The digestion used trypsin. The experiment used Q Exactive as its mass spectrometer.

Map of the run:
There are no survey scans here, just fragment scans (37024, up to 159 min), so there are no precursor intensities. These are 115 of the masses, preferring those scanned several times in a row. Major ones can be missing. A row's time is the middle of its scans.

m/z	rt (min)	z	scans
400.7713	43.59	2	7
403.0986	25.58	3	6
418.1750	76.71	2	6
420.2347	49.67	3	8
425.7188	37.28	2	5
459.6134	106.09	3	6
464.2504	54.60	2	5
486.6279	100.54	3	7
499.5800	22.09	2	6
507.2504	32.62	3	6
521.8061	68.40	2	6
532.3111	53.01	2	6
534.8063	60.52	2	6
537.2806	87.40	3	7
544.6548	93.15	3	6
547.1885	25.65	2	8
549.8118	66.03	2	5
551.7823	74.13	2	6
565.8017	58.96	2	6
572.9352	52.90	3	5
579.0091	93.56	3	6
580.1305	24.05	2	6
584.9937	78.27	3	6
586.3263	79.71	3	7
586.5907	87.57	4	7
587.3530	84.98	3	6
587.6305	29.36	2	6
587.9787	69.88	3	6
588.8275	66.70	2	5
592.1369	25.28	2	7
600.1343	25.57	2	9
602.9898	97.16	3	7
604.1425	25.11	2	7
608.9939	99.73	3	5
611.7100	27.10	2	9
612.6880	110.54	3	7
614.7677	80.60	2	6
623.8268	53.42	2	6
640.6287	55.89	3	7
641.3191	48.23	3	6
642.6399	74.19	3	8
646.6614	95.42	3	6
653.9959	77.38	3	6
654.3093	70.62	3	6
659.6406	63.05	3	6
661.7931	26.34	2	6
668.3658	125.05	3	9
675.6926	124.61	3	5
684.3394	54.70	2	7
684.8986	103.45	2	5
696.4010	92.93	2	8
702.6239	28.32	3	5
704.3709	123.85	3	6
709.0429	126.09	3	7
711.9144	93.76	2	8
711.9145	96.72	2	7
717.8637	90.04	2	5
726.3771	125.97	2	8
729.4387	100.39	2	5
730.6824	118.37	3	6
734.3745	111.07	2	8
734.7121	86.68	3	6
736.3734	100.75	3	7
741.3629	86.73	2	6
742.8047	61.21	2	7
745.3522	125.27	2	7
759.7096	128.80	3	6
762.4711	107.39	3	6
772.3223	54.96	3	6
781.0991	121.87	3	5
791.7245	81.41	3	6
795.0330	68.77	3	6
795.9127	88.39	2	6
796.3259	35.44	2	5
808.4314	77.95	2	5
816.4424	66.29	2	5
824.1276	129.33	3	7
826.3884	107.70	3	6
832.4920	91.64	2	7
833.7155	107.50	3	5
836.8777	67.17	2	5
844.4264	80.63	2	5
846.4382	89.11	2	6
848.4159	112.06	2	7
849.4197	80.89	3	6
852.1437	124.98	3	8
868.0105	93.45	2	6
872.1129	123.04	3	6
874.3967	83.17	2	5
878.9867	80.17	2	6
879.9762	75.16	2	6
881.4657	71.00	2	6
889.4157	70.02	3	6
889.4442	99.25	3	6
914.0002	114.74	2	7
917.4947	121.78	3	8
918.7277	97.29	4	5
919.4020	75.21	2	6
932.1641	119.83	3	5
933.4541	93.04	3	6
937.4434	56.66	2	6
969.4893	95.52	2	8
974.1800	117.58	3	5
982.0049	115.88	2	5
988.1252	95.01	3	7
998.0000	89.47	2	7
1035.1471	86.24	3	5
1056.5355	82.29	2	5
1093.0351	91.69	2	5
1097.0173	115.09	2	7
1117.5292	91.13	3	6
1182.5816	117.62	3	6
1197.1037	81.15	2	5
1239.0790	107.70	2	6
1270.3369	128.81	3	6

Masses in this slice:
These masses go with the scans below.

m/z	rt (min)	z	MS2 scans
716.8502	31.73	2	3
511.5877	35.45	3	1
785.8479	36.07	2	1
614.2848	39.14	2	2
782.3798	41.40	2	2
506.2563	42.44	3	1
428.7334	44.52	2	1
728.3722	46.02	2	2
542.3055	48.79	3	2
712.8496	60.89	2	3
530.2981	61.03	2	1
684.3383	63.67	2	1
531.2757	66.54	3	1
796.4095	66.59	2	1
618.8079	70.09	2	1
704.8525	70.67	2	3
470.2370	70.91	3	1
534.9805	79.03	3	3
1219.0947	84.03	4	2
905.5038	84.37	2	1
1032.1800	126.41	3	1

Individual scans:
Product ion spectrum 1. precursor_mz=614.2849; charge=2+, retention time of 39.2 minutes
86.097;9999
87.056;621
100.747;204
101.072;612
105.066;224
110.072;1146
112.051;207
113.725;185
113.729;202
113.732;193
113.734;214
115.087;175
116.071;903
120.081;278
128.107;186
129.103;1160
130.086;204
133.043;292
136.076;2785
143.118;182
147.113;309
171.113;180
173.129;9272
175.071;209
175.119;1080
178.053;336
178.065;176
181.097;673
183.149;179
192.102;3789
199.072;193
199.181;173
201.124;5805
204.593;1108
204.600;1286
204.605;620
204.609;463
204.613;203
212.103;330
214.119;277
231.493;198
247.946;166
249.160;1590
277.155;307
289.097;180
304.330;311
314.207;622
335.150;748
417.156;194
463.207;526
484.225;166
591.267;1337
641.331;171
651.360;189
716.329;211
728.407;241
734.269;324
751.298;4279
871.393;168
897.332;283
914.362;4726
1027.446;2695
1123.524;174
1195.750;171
Interpreted peaks:
* 175.119 = y1
* 335.150 = y2
* 463.207 = y3
* 591.267 = y4
* 751.298 = y5
* 914.362 = y6
* 1027.446 = y7
* 201.124 = b2
* 314.207 = b3
* 734.269 = y5-NH3
* 897.332 = y6-NH3
* 173.129 = a2
* 249.160 = int IY-CO
* 277.155 = int IY
* 289.097 = int C(+57.02)Q
* 417.156 = int C(+57.02)QQ
* 86.097 = imm L/I
* 101.072 = imm Q
* 133.043 = imm C(cam)
* 136.076 = imm Y
Match: SIIYC(+57.02)QQC(+57.02)R
Certainty: 99%

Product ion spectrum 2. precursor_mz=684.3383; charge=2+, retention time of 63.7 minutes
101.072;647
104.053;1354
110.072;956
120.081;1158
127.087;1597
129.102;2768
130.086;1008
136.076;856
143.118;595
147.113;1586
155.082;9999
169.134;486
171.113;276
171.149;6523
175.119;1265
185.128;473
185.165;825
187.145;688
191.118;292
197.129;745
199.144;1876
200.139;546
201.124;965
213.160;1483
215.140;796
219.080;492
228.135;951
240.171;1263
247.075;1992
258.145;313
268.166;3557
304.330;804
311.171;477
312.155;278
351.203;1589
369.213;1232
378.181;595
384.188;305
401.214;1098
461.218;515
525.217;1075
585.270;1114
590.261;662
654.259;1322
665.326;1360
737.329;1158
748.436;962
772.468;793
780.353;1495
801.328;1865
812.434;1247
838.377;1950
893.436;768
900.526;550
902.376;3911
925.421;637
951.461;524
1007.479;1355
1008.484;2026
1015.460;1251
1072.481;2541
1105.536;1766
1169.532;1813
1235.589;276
Interpreted peaks:
* 147.113 = y1
* 378.181 = y3
* 525.217 = y4
* 654.259 = y5
* 801.328 = y6
* 902.376 = y7
* 1015.460 = y8
* 1072.481 = y9
* 1169.532 = y10
* 585.270 = y10(2+)
* 199.144 = b2
* 129.102 = y1-H2O
* 130.086 = y1-NH3
* 258.145 = y2-NH3
* 461.218 = y4-CH4SO
* 590.261 = y5-CH4SO
* 737.329 = y6-CH4SO
* 838.377 = y7-CH4SO
* 951.461 = y8-CH4SO
* 1008.484 = y9-CH4SO
* 1105.536 = y10-CH4SO
* 171.149 = a2
* 268.166 = int PGL
* 369.213 = int PGLT
* 101.072 = imm Q
* 104.053 = imm M
* 120.081 = imm F
Match: VVPGLTFEM(+15.99)CQK
Certainty: 99%

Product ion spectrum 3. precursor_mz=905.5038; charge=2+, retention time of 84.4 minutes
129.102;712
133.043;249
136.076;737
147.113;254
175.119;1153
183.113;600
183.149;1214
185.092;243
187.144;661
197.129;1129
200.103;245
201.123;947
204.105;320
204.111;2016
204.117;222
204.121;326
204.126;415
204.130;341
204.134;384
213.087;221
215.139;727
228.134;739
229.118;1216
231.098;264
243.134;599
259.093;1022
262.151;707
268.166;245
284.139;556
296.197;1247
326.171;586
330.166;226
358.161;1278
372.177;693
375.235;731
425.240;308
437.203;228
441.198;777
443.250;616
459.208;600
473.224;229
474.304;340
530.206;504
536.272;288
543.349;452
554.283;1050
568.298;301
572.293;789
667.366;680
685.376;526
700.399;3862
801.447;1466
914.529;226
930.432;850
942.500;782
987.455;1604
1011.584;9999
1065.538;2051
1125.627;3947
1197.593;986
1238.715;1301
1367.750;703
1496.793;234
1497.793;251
Interpreted peaks:
* 175.119 = y1
* 262.151 = y2
* 375.235 = y3
* 474.304 = y4
* 700.399 = y6
* 801.447 = y7
* 914.529 = y8
* 1011.584 = y9
* 1125.627 = y10
* 1238.715 = y11
* 1367.750 = y12
* 1496.793 = y13
* 215.139 = b2
* 443.250 = b4
* 572.293 = b5
* 685.376 = b6
* 197.129 = b2-H2O
* 296.197 = b3-H2O
* 425.240 = b4-H2O
* 554.283 = b5-H2O
* 667.366 = b6-H2O
* 187.144 = a2
* 183.113 = int TV-H2O
* 201.123 = int TV
* 228.134 = int LN
* 229.118 = int VE
* 231.098 = int EE-CO
* 243.134 = int EL
* 259.093 = int EE
* 326.171 = int PEV
* 330.166 = int TVE
* 358.161 = int VEE
* 372.177 = int EEL
* 459.208 = int TVEE
* 1497.793 = y13 M+1
Match: LTVEELNPLTPEVISR
Certainty: 99%

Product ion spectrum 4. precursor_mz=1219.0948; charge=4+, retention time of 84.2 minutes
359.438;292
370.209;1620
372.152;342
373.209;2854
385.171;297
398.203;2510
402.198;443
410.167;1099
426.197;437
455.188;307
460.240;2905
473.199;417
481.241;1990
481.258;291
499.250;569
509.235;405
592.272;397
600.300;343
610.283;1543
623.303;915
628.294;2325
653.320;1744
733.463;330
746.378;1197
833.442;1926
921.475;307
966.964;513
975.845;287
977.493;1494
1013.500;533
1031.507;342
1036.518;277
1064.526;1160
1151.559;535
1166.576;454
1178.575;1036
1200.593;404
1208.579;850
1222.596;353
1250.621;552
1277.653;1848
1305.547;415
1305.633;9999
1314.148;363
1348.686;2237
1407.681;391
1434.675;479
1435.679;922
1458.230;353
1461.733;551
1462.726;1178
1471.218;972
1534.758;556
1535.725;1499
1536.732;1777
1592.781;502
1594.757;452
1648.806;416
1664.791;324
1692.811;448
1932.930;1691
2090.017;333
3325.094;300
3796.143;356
Interpreted peaks: none made
Match: no confident match

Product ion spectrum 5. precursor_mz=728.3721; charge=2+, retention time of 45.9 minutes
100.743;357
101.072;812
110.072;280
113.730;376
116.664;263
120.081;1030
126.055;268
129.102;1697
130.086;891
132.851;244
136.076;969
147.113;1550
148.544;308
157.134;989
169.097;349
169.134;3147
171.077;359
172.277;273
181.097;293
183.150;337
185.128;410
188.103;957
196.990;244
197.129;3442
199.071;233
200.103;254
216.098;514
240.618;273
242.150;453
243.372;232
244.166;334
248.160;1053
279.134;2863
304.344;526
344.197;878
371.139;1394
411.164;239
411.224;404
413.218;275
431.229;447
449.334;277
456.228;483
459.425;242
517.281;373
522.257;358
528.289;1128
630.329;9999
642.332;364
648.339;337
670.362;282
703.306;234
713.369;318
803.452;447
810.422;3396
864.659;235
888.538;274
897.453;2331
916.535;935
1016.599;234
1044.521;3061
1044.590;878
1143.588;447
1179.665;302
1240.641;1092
Interpreted peaks:
* 528.289 = y4
* 642.332 = y5
* 713.369 = y6
* 810.422 = y7
* 897.453 = y8
* 1044.521 = y9
* 1143.588 = y10
* 1240.641 = y11
* 216.098 = b2
* 199.071 = b2-NH3
* 188.103 = a2
* 344.197 = int PVF
* 431.229 = int PVFS
* 101.072 = imm Q
* 120.081 = imm F
Match: NTPVFSPANPQQR
Certainty: 99%

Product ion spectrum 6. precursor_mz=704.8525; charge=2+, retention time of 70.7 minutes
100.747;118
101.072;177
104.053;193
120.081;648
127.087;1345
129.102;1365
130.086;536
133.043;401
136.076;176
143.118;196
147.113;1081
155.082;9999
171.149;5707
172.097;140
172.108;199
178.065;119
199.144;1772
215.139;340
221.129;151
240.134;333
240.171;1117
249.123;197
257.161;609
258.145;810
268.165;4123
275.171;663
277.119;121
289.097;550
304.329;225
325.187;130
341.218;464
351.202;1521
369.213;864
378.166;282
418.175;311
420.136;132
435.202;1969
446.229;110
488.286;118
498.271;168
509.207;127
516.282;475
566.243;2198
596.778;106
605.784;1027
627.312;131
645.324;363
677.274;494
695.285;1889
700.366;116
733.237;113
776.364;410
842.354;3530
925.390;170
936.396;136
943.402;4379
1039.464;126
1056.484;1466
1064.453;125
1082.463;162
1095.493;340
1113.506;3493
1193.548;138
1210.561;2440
Compared with scan 2, this peptide measures about 41.03 Da heavier. Recurring here: that scan's b2 and y1. Shifted by that mass: that scan's y4 to 566.243, y5 to 695.285, y6 to 842.354, y7 to 943.402, y8 to 1056.484.
Interpreted peaks:
* 147.113 = y1
* 275.171 = y2
* 435.202 = y3
* 566.243 = y4
* 695.285 = y5
* 842.354 = y6
* 943.402 = y7
* 1056.484 = y8
* 1113.506 = y9
* 1210.561 = y10
* 605.784 = y10(2+)
* 199.144 = b2
* 129.102 = y1-H2O
* 130.086 = y1-NH3
* 257.161 = y2-H2O
* 258.145 = y2-NH3
* 418.175 = y3-NH3
* 677.274 = y5-H2O
* 925.390 = y7-H2O
* 1039.464 = y8-NH3
* 1095.493 = y9-H2O
* 596.778 = y10-H2O(2+)
* 171.149 = a2
* 127.087 = int PG-CO
* 155.082 = int PG
* 215.139 = int LT
* 221.129 = int TF-CO
* 249.123 = int TF
* 268.165 = int PGL
* 277.119 = int FE
* 289.097 = int C(+57.02)Q
* 369.213 = int PGLT
* 378.166 = int TFE
* 420.136 = int MC(+57.02)Q
* 509.207 = int TFEM
* 516.282 = int PGLTF
* 645.324 = int PGLTFE
* 101.072 = imm Q
* 104.053 = imm M
* 120.081 = imm F
* 133.043 = imm C(cam)
Match: VVPGLTFEMC(+57.02)QK
Certainty: 99%

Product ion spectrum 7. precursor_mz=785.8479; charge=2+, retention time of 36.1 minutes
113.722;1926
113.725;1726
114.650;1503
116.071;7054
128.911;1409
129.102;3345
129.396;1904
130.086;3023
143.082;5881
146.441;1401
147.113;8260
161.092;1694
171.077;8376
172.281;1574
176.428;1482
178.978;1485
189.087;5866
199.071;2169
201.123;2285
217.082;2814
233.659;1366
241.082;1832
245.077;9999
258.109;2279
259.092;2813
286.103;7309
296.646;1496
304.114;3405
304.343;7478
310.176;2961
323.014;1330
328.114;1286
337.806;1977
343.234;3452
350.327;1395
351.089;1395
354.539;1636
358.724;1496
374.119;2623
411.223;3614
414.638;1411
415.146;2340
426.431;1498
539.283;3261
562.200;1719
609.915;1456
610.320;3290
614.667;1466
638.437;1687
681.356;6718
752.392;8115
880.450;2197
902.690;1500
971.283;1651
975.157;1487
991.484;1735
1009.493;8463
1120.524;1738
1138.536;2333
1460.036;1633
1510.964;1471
Interpreted peaks:
* 147.113 = y1
* 310.176 = y2
* 411.223 = y3
* 539.283 = y4
* 610.320 = y5
* 681.356 = y6
* 752.392 = y7
* 880.450 = y8
* 1009.493 = y9
* 1138.536 = y10
* 189.087 = b2
* 304.114 = b3
* 562.200 = b5
* 129.102 = y1-H2O
* 130.086 = y1-NH3
* 991.484 = y9-H2O
* 1120.524 = y10-H2O
* 171.077 = b2-H2O
* 286.103 = b3-H2O
* 415.146 = b4-H2O
* 161.092 = a2
* 143.082 = int AA
* 199.071 = int TD-H2O
* 217.082 = int TD
* 241.082 = int EE-H2O
* 245.077 = int DE
* 258.109 = int EQ
* 259.092 = int EE
* 374.119 = int DEE
Match: STDEEEQAAAQTYK
Certainty: 99%

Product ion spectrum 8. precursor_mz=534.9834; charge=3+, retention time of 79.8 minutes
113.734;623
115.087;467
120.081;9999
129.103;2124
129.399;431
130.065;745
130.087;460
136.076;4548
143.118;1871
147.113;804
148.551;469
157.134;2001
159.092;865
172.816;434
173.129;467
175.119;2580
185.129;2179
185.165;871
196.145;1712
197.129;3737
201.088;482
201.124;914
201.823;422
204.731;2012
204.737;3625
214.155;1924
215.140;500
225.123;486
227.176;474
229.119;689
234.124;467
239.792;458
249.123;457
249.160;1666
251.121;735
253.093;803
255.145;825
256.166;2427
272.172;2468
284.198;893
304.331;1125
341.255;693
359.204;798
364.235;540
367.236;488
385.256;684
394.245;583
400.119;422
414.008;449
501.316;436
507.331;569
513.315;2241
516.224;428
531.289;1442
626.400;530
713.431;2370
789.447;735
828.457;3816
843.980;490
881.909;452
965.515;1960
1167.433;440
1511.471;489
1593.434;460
Interpreted peaks:
* 175.119 = y1
* 272.172 = y2
* 385.256 = y3
* 513.315 = y4
* 626.400 = y5
* 713.431 = y6
* 828.457 = y7
* 965.515 = y8
* 255.145 = y2-NH3
* 531.289 = y9-NH3(2+)
* 225.123 = b2-NH3
* 394.245 = b4-H2O
* 507.331 = b5-H2O
* 214.155 = a2
* 284.198 = int LGL
* 364.235 = int LLH
Match: QLGLLLHDSLQIPR
Certainty: 99%

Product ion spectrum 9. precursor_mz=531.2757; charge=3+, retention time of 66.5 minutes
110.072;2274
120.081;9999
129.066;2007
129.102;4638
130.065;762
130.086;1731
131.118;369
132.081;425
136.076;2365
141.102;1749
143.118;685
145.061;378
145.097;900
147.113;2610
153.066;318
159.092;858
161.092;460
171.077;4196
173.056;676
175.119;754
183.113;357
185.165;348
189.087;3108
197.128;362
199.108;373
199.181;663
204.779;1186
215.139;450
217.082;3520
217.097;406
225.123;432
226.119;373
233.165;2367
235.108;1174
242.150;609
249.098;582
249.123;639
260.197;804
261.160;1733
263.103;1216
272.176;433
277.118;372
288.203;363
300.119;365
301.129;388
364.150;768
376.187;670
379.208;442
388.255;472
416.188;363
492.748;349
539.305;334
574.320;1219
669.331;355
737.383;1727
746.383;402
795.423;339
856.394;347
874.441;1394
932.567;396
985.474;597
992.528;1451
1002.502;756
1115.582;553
Interpreted peaks:
* 147.113 = y1
* 260.197 = y2
* 388.255 = y4
* 574.320 = y6
* 737.383 = y7
* 874.441 = y8
* 1002.502 = y9
* 1115.582 = y10
* 217.082 = b2
* 364.150 = b3
* 129.102 = y1-H2O
* 130.086 = y1-NH3
* 985.474 = y9-NH3
* 492.748 = y9-H2O(2+)
* 189.087 = a2
* 129.066 = int GA
* 233.165 = int FL-CO
* 235.108 = int DF-CO
* 242.150 = int IQ
* 261.160 = int FL
* 263.103 = int DF
* 301.129 = int HY
* 376.187 = int DFL
* 379.208 = int IQH
* 110.072 = imm H
* 120.081 = imm F
* 136.076 = imm Y
Match: TDFLIQHYGEGALK
Certainty: 99%

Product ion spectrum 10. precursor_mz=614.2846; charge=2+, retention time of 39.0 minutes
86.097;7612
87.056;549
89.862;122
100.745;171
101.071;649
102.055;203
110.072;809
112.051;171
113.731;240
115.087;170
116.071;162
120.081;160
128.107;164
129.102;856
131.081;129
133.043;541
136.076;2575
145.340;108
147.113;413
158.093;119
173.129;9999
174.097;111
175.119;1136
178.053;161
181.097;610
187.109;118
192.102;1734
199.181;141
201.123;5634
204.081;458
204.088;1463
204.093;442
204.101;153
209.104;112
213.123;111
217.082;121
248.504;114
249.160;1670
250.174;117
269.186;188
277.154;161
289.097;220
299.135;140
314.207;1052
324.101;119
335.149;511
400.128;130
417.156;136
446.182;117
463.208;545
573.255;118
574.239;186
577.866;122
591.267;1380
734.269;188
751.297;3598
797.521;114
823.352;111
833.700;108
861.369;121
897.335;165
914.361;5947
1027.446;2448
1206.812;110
Same precursor as scan 1 and at about the same time. Recurring here: that scan's b3, y1, y2, y3, y4, y5, y6 and y7.
Interpreted peaks:
* 175.119 = y1
* 335.149 = y2
* 463.208 = y3
* 591.267 = y4
* 751.297 = y5
* 914.361 = y6
* 1027.446 = y7
* 201.123 = b2
* 314.207 = b3
* 158.093 = y1-NH3
* 446.182 = y3-NH3
* 573.255 = y4-H2O
* 574.239 = y4-NH3
* 734.269 = y5-NH3
* 897.335 = y6-NH3
* 173.129 = a2
* 249.160 = int IY-CO
* 277.154 = int IY
* 289.097 = int C(+57.02)Q
* 324.101 = int YC(+57.02)
* 417.156 = int C(+57.02)QQ
* 86.097 = imm L/I
* 101.071 = imm Q
* 133.043 = imm C(cam)
* 136.076 = imm Y
Match: SIIYC(+57.02)QQC(+57.02)R
Certainty: 99%

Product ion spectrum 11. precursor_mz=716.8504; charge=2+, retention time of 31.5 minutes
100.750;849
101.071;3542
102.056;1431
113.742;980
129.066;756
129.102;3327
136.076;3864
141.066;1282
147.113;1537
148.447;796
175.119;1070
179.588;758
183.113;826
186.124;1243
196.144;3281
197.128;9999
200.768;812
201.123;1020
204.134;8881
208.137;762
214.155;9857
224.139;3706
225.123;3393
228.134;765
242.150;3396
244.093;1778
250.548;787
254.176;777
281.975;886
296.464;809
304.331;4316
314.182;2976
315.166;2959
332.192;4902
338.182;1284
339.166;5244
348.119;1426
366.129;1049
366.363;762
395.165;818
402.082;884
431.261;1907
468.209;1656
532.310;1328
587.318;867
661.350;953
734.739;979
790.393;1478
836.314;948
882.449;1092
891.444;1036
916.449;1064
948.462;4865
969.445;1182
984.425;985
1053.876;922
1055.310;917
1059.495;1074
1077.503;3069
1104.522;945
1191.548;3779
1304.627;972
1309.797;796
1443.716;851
Interpreted peaks:
* 147.113 = y1
* 204.134 = y2
* 332.192 = y3
* 431.261 = y4
* 532.310 = y5
* 661.350 = y6
* 790.393 = y7
* 891.444 = y8
* 948.462 = y9
* 1077.503 = y10
* 1191.548 = y11
* 1304.627 = y12
* 242.150 = b2
* 129.102 = y1-H2O
* 186.124 = y2-H2O
* 314.182 = y3-H2O
* 315.166 = y3-NH3
* 1059.495 = y10-H2O
* 224.139 = b2-H2O
* 225.123 = b2-NH3
* 338.182 = b3-H2O
* 339.166 = b3-NH3
* 468.209 = b4-NH3
* 984.425 = b9-H2O
* 101.071 = a1
* 214.155 = a2
* 183.113 = int TV-H2O
* 201.123 = int TV
* 228.134 = int LN
* 244.093 = int NE
* 102.056 = imm E
Match: QLNEGTEETVQGK
Certainty: 99%

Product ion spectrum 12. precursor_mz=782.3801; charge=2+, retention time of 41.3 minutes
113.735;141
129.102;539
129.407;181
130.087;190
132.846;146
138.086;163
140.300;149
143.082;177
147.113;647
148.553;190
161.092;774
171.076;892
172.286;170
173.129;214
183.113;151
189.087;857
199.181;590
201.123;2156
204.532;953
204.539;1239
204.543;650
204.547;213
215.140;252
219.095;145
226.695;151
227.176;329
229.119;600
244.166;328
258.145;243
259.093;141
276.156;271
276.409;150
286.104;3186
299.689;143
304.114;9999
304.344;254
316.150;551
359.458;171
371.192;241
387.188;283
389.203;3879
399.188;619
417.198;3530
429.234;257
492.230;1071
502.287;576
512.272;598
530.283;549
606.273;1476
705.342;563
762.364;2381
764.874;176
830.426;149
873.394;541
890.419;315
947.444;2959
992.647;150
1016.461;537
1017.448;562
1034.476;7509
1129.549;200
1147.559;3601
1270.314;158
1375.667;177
Interpreted peaks:
* 147.113 = y1
* 276.156 = y2
* 492.230 = y4
* 606.273 = y5
* 705.342 = y6
* 762.364 = y7
* 890.419 = y8
* 947.444 = y9
* 1034.476 = y10
* 1147.559 = y11
* 1375.667 = y13
* 189.087 = b2
* 304.114 = b3
* 417.198 = b4
* 530.283 = b5
* 129.102 = y1-H2O
* 130.087 = y1-NH3
* 258.145 = y2-H2O
* 387.188 = y3-H2O
* 873.394 = y8-NH3
* 1016.461 = y10-H2O
* 1017.448 = y10-NH3
* 1129.549 = y11-H2O
* 171.076 = b2-H2O
* 286.104 = b3-H2O
* 399.188 = b4-H2O
* 512.272 = b5-H2O
* 161.092 = a2
* 389.203 = a4
* 502.287 = a5
* 173.129 = int IS-CO
* 183.113 = int IS-H2O
* 199.181 = int II-CO
* 201.123 = int IS
* 227.176 = int II
* 229.119 = int DI
* 259.093 = int EE
* 316.150 = int SDI
* 429.234 = int SDII
Match: TSDIISGQGVNSEEK
Certainty: 99%

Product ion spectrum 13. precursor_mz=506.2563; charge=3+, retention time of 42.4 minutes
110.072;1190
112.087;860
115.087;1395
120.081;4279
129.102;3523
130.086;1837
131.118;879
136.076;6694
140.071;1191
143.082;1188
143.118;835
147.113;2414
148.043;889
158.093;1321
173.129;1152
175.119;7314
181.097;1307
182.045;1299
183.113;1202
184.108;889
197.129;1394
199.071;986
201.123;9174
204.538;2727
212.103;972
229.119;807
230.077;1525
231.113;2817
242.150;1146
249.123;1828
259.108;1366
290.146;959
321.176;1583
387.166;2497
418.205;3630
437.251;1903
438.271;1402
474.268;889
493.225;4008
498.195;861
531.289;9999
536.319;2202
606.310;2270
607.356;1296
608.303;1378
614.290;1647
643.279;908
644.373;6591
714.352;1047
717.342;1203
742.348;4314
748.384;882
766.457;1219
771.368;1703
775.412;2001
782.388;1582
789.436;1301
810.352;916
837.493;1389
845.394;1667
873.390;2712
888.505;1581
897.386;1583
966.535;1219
Interpreted peaks:
* 175.119 = y1
* 290.146 = y2
* 418.205 = y3
* 531.289 = y4
* 644.373 = y5
* 775.412 = y6
* 614.290 = b5
* 742.348 = b6
* 873.390 = b7
* 158.093 = y1-NH3
* 714.352 = a6
* 845.394 = a7
* 112.087 = imm R-NH3
Match: VDRENQMILQDR
Certainty: 99%

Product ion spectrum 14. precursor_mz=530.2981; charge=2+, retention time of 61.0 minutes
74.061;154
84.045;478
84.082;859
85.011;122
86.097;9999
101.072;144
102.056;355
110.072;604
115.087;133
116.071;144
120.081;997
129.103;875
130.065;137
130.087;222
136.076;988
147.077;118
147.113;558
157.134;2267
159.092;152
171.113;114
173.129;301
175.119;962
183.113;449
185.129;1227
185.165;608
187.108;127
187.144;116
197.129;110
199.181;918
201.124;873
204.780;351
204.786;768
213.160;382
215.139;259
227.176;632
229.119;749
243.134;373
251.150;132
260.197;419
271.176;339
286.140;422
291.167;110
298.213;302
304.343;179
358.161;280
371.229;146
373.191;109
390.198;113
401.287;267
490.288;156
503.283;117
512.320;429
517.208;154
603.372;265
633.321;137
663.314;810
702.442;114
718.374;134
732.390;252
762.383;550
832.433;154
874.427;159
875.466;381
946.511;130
Interpreted peaks:
* 147.113 = y1
* 260.197 = y2
* 490.288 = y4
* 603.372 = y5
* 702.442 = y6
* 946.511 = y8
* 229.119 = b2
* 358.161 = b3
* 129.103 = y1-H2O
* 130.087 = y1-NH3
* 371.229 = y3-H2O
* 201.124 = a2
* 74.061 = imm T
* 84.045 = imm E-H2O
* 84.082 = imm K-NH3
* 86.097 = imm L/I
* 102.056 = imm E
Match: LDEVITELK
Certainty: 90%

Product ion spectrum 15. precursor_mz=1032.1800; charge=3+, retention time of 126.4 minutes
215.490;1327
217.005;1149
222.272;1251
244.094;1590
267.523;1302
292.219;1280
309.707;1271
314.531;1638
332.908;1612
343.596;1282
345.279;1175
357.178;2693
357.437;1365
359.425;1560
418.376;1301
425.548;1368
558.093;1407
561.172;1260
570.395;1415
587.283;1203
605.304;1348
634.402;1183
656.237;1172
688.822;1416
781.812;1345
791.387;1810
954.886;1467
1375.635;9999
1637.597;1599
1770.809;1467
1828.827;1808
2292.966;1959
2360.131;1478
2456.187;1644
Interpreted peaks:
* 605.304 = y5
* 791.387 = y6
* 1375.635 = y12
* 244.094 = b2
* 357.178 = b3
Match: NELSLLADEVITVYSAPGLDSDWMIGER at M+1
Certainty: 60%
Could also be: other (confidence 40%)

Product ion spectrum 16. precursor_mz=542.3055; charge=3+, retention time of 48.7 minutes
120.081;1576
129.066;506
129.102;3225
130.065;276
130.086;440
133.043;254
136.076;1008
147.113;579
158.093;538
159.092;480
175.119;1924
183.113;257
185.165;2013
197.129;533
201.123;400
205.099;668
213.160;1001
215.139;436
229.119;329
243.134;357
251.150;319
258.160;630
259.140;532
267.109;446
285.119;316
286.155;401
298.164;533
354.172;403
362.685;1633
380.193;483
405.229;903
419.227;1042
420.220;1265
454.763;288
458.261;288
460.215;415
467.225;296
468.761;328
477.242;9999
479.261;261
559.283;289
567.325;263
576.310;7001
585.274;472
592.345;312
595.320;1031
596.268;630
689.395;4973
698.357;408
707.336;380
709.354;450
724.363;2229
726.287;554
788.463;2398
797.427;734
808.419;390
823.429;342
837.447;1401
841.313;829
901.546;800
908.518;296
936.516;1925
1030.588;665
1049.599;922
Interpreted peaks:
* 175.119 = y1
* 420.220 = y4
* 477.242 = y5
* 576.310 = y6
* 689.395 = y7
* 788.463 = y8
* 901.546 = y9
* 1030.588 = y10
* 458.261 = b4
* 595.320 = b5
* 298.164 = b5(2+)
* 724.363 = b6
* 362.685 = b6(2+)
* 837.447 = b7
* 419.227 = b7(2+)
* 936.516 = b8
* 468.761 = b8(2+)
* 1049.599 = b9
* 158.093 = y1-NH3
* 259.140 = y2-NH3
* 460.215 = y5-NH3
* 559.283 = y6-NH3
* 707.336 = b6-NH3
* 354.172 = b6-NH3(2+)
* 567.325 = a5
* 908.518 = a8
* 185.165 = int IV-CO
* 213.160 = int IV
* 215.139 = int EI-CO
* 243.134 = int EI
* 251.150 = int IH
* 267.109 = int HE
* 380.193 = int EIH
* 467.225 = int SEIH
* 479.261 = int HEIV
Match: KSEIHEIVLVGGSTR
Certainty: 99%

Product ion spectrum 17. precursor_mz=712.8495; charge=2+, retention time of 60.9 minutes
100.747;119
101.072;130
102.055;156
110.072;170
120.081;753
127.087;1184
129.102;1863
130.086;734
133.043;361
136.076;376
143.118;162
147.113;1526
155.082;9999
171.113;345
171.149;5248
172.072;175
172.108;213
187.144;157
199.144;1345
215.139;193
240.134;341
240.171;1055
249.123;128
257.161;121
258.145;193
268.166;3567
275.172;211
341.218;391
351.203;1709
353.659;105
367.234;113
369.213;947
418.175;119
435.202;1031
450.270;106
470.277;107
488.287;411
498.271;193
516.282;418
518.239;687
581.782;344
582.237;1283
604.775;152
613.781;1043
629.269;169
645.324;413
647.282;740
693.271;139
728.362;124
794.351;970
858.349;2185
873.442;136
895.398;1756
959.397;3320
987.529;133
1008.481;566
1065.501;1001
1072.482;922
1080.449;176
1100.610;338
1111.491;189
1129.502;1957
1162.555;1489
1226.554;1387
Against scan 2, this peptide measures about 57.02 Da heavier. Recurring here: that scan's b2 and y1. Moved by the same mass: that scan's y3 to 435.202, y4 to 582.237, y6 to 858.349, y7 to 959.397, y8 to 1072.482.
Interpreted peaks:
* 147.113 = y1
* 275.172 = y2
* 435.202 = y3
* 582.237 = y4
* 858.349 = y6
* 959.397 = y7
* 1072.482 = y8
* 1129.502 = y9
* 1226.554 = y10
* 613.781 = y10(2+)
* 199.144 = b2
* 129.102 = y1-H2O
* 130.086 = y1-NH3
* 257.161 = y2-H2O
* 258.145 = y2-NH3
* 418.175 = y3-NH3
* 518.239 = y4-CH4SO
* 647.282 = y5-CH4SO
* 693.271 = y5-H2O
* 794.351 = y6-CH4SO
* 895.398 = y7-CH4SO
* 1008.481 = y8-CH4SO
* 1065.501 = y9-CH4SO
* 1111.491 = y9-H2O
* 1162.555 = y10-CH4SO
* 581.782 = y10-CH4SO(2+)
* 604.775 = y10-H2O(2+)
* 171.149 = a2
* 127.087 = int PG-CO
* 143.118 = int GL-CO
* 155.082 = int PG
* 171.113 = int GL
* 187.144 = int LT-CO
* 215.139 = int LT
* 249.123 = int TF
* 268.166 = int PGL
* 367.234 = int VPGL
* 369.213 = int PGLT
* 516.282 = int PGLTF
* 645.324 = int PGLTFE
* 101.072 = imm Q
* 102.055 = imm E
* 120.081 = imm F
* 133.043 = imm C(cam)
Match: VVPGLTFEM(+15.99)C(+57.02)QK
Certainty: 99%

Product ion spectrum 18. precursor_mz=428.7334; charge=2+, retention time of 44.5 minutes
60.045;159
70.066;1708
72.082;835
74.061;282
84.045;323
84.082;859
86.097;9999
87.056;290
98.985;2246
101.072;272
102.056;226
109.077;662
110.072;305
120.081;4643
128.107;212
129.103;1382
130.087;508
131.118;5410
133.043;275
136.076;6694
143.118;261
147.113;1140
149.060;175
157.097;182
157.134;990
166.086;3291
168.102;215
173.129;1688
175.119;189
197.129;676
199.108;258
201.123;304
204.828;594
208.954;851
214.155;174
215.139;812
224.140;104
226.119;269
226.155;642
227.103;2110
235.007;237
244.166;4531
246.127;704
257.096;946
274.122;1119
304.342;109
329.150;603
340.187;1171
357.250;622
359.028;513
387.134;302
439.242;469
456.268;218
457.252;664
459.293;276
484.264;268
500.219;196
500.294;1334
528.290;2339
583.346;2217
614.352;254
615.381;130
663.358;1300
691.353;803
Interpreted peaks:
* 147.113 = y1
* 244.166 = y2
* 357.250 = y3
* 583.346 = y5
* 274.122 = b2
* 500.219 = b4
* 129.103 = y1-H2O
* 130.087 = y1-NH3
* 226.155 = y2-H2O
* 246.127 = a2
* 340.187 = int PEI
* 387.134 = int C(+57.02)PE
* 70.066 = imm P
* 84.045 = imm E-H2O
* 84.082 = imm K-NH3
* 86.097 = imm L/I
* 102.056 = imm E
* 133.043 = imm C(cam)
Match: LC(+57.02)PEIPK
Certainty: 50%
Could also be: other (confidence 50%)

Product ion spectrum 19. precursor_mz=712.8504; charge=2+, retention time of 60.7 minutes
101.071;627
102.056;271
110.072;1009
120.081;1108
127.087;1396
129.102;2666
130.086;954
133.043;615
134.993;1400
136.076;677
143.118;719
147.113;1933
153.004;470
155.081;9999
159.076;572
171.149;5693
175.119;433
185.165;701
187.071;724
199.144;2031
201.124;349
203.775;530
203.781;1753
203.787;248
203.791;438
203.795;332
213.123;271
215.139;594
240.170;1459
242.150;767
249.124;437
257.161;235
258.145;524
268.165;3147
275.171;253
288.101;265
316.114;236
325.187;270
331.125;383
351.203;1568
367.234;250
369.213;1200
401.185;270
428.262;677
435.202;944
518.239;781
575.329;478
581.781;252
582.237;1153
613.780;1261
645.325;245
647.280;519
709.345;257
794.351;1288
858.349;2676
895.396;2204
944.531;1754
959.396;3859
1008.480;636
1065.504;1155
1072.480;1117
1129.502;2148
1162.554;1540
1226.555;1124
Same precursor as scan 17 and at about the same time. Shared peaks include scan 17's y3, y4, y6, y7, y8, y9, y10 and y10(2+).
Interpreted peaks:
* 147.113 = y1
* 275.171 = y2
* 435.202 = y3
* 582.237 = y4
* 858.349 = y6
* 959.396 = y7
* 1072.480 = y8
* 1129.502 = y9
* 1226.555 = y10
* 613.780 = y10(2+)
* 199.144 = b2
* 129.102 = y1-H2O
* 130.086 = y1-NH3
* 257.161 = y2-H2O
* 258.145 = y2-NH3
* 518.239 = y4-CH4SO
* 647.280 = y5-CH4SO
* 794.351 = y6-CH4SO
* 895.396 = y7-CH4SO
* 1008.480 = y8-CH4SO
* 1065.504 = y9-CH4SO
* 1162.554 = y10-CH4SO
* 581.781 = y10-CH4SO(2+)
* 171.149 = a2
* 268.165 = int PGL
* 367.234 = int VPGL
* 369.213 = int PGLT
* 645.325 = int PGLTFE
* 101.071 = imm Q
* 102.056 = imm E
* 120.081 = imm F
* 133.043 = imm C(cam)
Match: VVPGLTFEM(+15.99)C(+57.02)QK
Certainty: 99%

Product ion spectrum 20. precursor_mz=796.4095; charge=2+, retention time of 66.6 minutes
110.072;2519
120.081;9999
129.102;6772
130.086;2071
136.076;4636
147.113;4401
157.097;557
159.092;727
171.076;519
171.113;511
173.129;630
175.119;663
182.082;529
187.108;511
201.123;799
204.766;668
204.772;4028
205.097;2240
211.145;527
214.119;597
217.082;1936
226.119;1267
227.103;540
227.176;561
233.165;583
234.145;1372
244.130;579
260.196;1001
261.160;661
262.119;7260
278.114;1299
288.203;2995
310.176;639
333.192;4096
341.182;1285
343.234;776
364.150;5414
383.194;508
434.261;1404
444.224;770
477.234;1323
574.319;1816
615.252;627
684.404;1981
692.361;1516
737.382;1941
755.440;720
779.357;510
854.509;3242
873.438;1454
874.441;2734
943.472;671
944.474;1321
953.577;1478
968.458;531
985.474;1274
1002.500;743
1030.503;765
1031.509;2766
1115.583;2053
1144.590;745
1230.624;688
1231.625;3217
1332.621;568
Same neutral mass as scan 9, in a different charge state and at about the same time. The peaks in common include scan 9's b3, y1, y2, y6, y7, y8, y9 and y10.
Interpreted peaks:
* 147.113 = y1
* 260.196 = y2
* 574.319 = y6
* 737.382 = y7
* 874.441 = y8
* 1002.500 = y9
* 1115.583 = y10
* 217.082 = b2
* 364.150 = b3
* 477.234 = b4
* 1332.621 = b12
* 129.102 = y1-H2O
* 130.086 = y1-NH3
* 985.474 = y9-NH3
* 110.072 = imm H
* 120.081 = imm F
* 136.076 = imm Y
Match: TDFLIQHYGEGALK
Certainty: 99%

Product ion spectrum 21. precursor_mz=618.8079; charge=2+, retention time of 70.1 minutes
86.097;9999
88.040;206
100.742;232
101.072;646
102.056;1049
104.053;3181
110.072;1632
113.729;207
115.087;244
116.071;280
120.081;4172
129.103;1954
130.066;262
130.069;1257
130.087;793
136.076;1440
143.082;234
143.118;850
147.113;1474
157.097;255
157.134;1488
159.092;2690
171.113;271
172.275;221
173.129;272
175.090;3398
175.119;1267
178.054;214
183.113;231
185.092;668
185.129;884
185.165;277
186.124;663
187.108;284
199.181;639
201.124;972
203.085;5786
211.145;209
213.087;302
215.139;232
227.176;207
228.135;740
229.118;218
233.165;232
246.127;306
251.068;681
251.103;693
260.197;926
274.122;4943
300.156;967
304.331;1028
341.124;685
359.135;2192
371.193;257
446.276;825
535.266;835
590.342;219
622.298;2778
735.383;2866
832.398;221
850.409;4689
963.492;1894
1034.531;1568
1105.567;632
Interpreted peaks:
* 175.119 = y1
* 535.266 = y5
* 622.298 = y6
* 735.383 = y7
* 850.409 = y8
* 963.492 = y9
* 1034.531 = y10
* 1105.567 = y11
* 203.085 = b2
* 274.122 = b3
* 832.398 = y8-H2O
* 175.090 = a2
* 246.127 = a3
* 115.087 = int AA-CO
* 143.082 = int AA
* 143.118 = int GI-CO
* 157.134 = int AL-CO
* 171.113 = int GI
* 173.129 = int LS-CO
* 183.113 = int LS-H2O
* 185.129 = int AL
* 201.124 = int LS
* 229.118 = int LD
* 300.156 = int ALD
* 371.193 = int AALD
* 86.097 = imm L/I
* 88.040 = imm D
* 104.053 = imm M
Match: MAALDLSSGICR
Certainty: 99%

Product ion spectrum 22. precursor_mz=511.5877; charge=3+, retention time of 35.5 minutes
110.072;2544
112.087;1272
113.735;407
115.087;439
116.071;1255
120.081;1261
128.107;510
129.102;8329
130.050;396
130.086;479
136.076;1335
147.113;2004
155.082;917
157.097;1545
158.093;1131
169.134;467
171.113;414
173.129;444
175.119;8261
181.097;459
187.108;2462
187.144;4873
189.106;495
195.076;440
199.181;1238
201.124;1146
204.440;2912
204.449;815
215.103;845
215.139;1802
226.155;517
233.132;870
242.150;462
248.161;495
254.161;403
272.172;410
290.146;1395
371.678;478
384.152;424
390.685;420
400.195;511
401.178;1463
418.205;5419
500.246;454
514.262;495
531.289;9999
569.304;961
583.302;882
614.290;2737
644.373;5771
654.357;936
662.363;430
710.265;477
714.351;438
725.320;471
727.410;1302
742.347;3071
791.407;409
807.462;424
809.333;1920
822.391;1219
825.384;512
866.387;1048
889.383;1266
Against scan 13, this peptide measures about 15.99 Da heavier. Shared peaks include that scan's b5, b6, y1, y2, y3, y4 and y5. Shifted by that mass: that scan's b7 to 889.383, y6 to 791.407.
Interpreted peaks:
* 175.119 = y1
* 290.146 = y2
* 418.205 = y3
* 531.289 = y4
* 644.373 = y5
* 791.407 = y6
* 215.103 = b2
* 500.246 = b4
* 614.290 = b5
* 742.347 = b6
* 371.678 = b6(2+)
* 889.383 = b7
* 158.093 = y1-NH3
* 400.195 = y3-H2O
* 401.178 = y3-NH3
* 514.262 = y4-NH3
* 727.410 = y6-CH4SO
* 725.320 = b6-NH3
* 825.384 = b7-CH4SO
* 187.108 = a2
* 714.351 = a6
* 242.150 = int LQ
* 112.087 = imm R-NH3
Match: VDRENQM(+15.99)ILQDR
Certainty: 99%

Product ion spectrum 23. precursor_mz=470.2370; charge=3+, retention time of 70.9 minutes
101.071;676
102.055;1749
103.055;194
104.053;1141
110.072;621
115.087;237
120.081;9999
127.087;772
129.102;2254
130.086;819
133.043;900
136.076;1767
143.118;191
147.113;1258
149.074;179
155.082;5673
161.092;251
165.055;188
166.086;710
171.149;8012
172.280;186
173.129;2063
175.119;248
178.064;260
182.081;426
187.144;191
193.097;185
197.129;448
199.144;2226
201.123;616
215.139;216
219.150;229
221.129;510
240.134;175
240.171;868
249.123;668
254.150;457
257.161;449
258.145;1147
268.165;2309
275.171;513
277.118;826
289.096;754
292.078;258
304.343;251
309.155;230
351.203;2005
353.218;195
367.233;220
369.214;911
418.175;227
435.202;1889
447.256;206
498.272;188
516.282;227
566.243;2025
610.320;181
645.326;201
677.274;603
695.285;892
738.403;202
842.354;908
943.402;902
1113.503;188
Same neutral mass as scan 6, at another charge and at about the same time. Shared peaks include scan 6's y1, y2, y3, y4, y5, y6, y7 and y9.
Interpreted peaks:
* 147.113 = y1
* 275.171 = y2
* 435.202 = y3
* 566.243 = y4
* 695.285 = y5
* 842.354 = y6
* 943.402 = y7
* 1113.503 = y9
* 199.144 = b2
* 353.218 = b4
* 129.102 = y1-H2O
* 130.086 = y1-NH3
* 257.161 = y2-H2O
* 258.145 = y2-NH3
* 418.175 = y3-NH3
* 677.274 = y5-H2O
* 171.149 = a2
* 127.087 = int PG-CO
* 155.082 = int PG
* 187.144 = int LT-CO
* 197.129 = int VP
* 215.139 = int LT
* 221.129 = int TF-CO
* 249.123 = int TF
* 254.150 = int VPG
* 268.165 = int PGL
* 277.118 = int FE
* 289.096 = int C(+57.02)Q
* 292.078 = int MC(+57.02)
* 367.233 = int VPGL
* 369.214 = int PGLT
* 516.282 = int PGLTF
* 645.326 = int PGLTFE
* 101.071 = imm Q
* 102.055 = imm E
* 104.053 = imm M
* 120.081 = imm F
* 133.043 = imm C(cam)
Match: VVPGLTFEMC(+57.02)QK
Certainty: 99%

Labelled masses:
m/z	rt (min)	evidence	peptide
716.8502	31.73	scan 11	QLNEGTEETVQGK
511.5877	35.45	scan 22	VDRENQM(+15.99)ILQDR
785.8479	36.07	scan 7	STDEEEQAAAQTYK
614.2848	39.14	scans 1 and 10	SIIYC(+57.02)QQC(+57.02)R
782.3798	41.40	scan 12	TSDIISGQGVNSEEK
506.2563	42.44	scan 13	VDRENQMILQDR
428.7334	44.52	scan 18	LC(+57.02)PEIPK (uncertain)
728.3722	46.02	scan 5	NTPVFSPANPQQR
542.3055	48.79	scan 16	KSEIHEIVLVGGSTR
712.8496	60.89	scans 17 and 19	VVPGLTFEM(+15.99)C(+57.02)QK
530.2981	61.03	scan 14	LDEVITELK
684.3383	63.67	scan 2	VVPGLTFEM(+15.99)CQK
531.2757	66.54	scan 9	TDFLIQHYGEGALK
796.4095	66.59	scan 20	TDFLIQHYGEGALK
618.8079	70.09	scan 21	MAALDLSSGICR
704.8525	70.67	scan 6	VVPGLTFEMC(+57.02)QK
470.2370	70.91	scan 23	VVPGLTFEMC(+57.02)QK
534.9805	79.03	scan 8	QLGLLLHDSLQIPR
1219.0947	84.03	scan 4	unassigned
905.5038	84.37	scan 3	LTVEELNPLTPEVISR
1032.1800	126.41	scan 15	NELSLLADEVITVYSAPGLDSDWMIGER at M+1 (uncertain)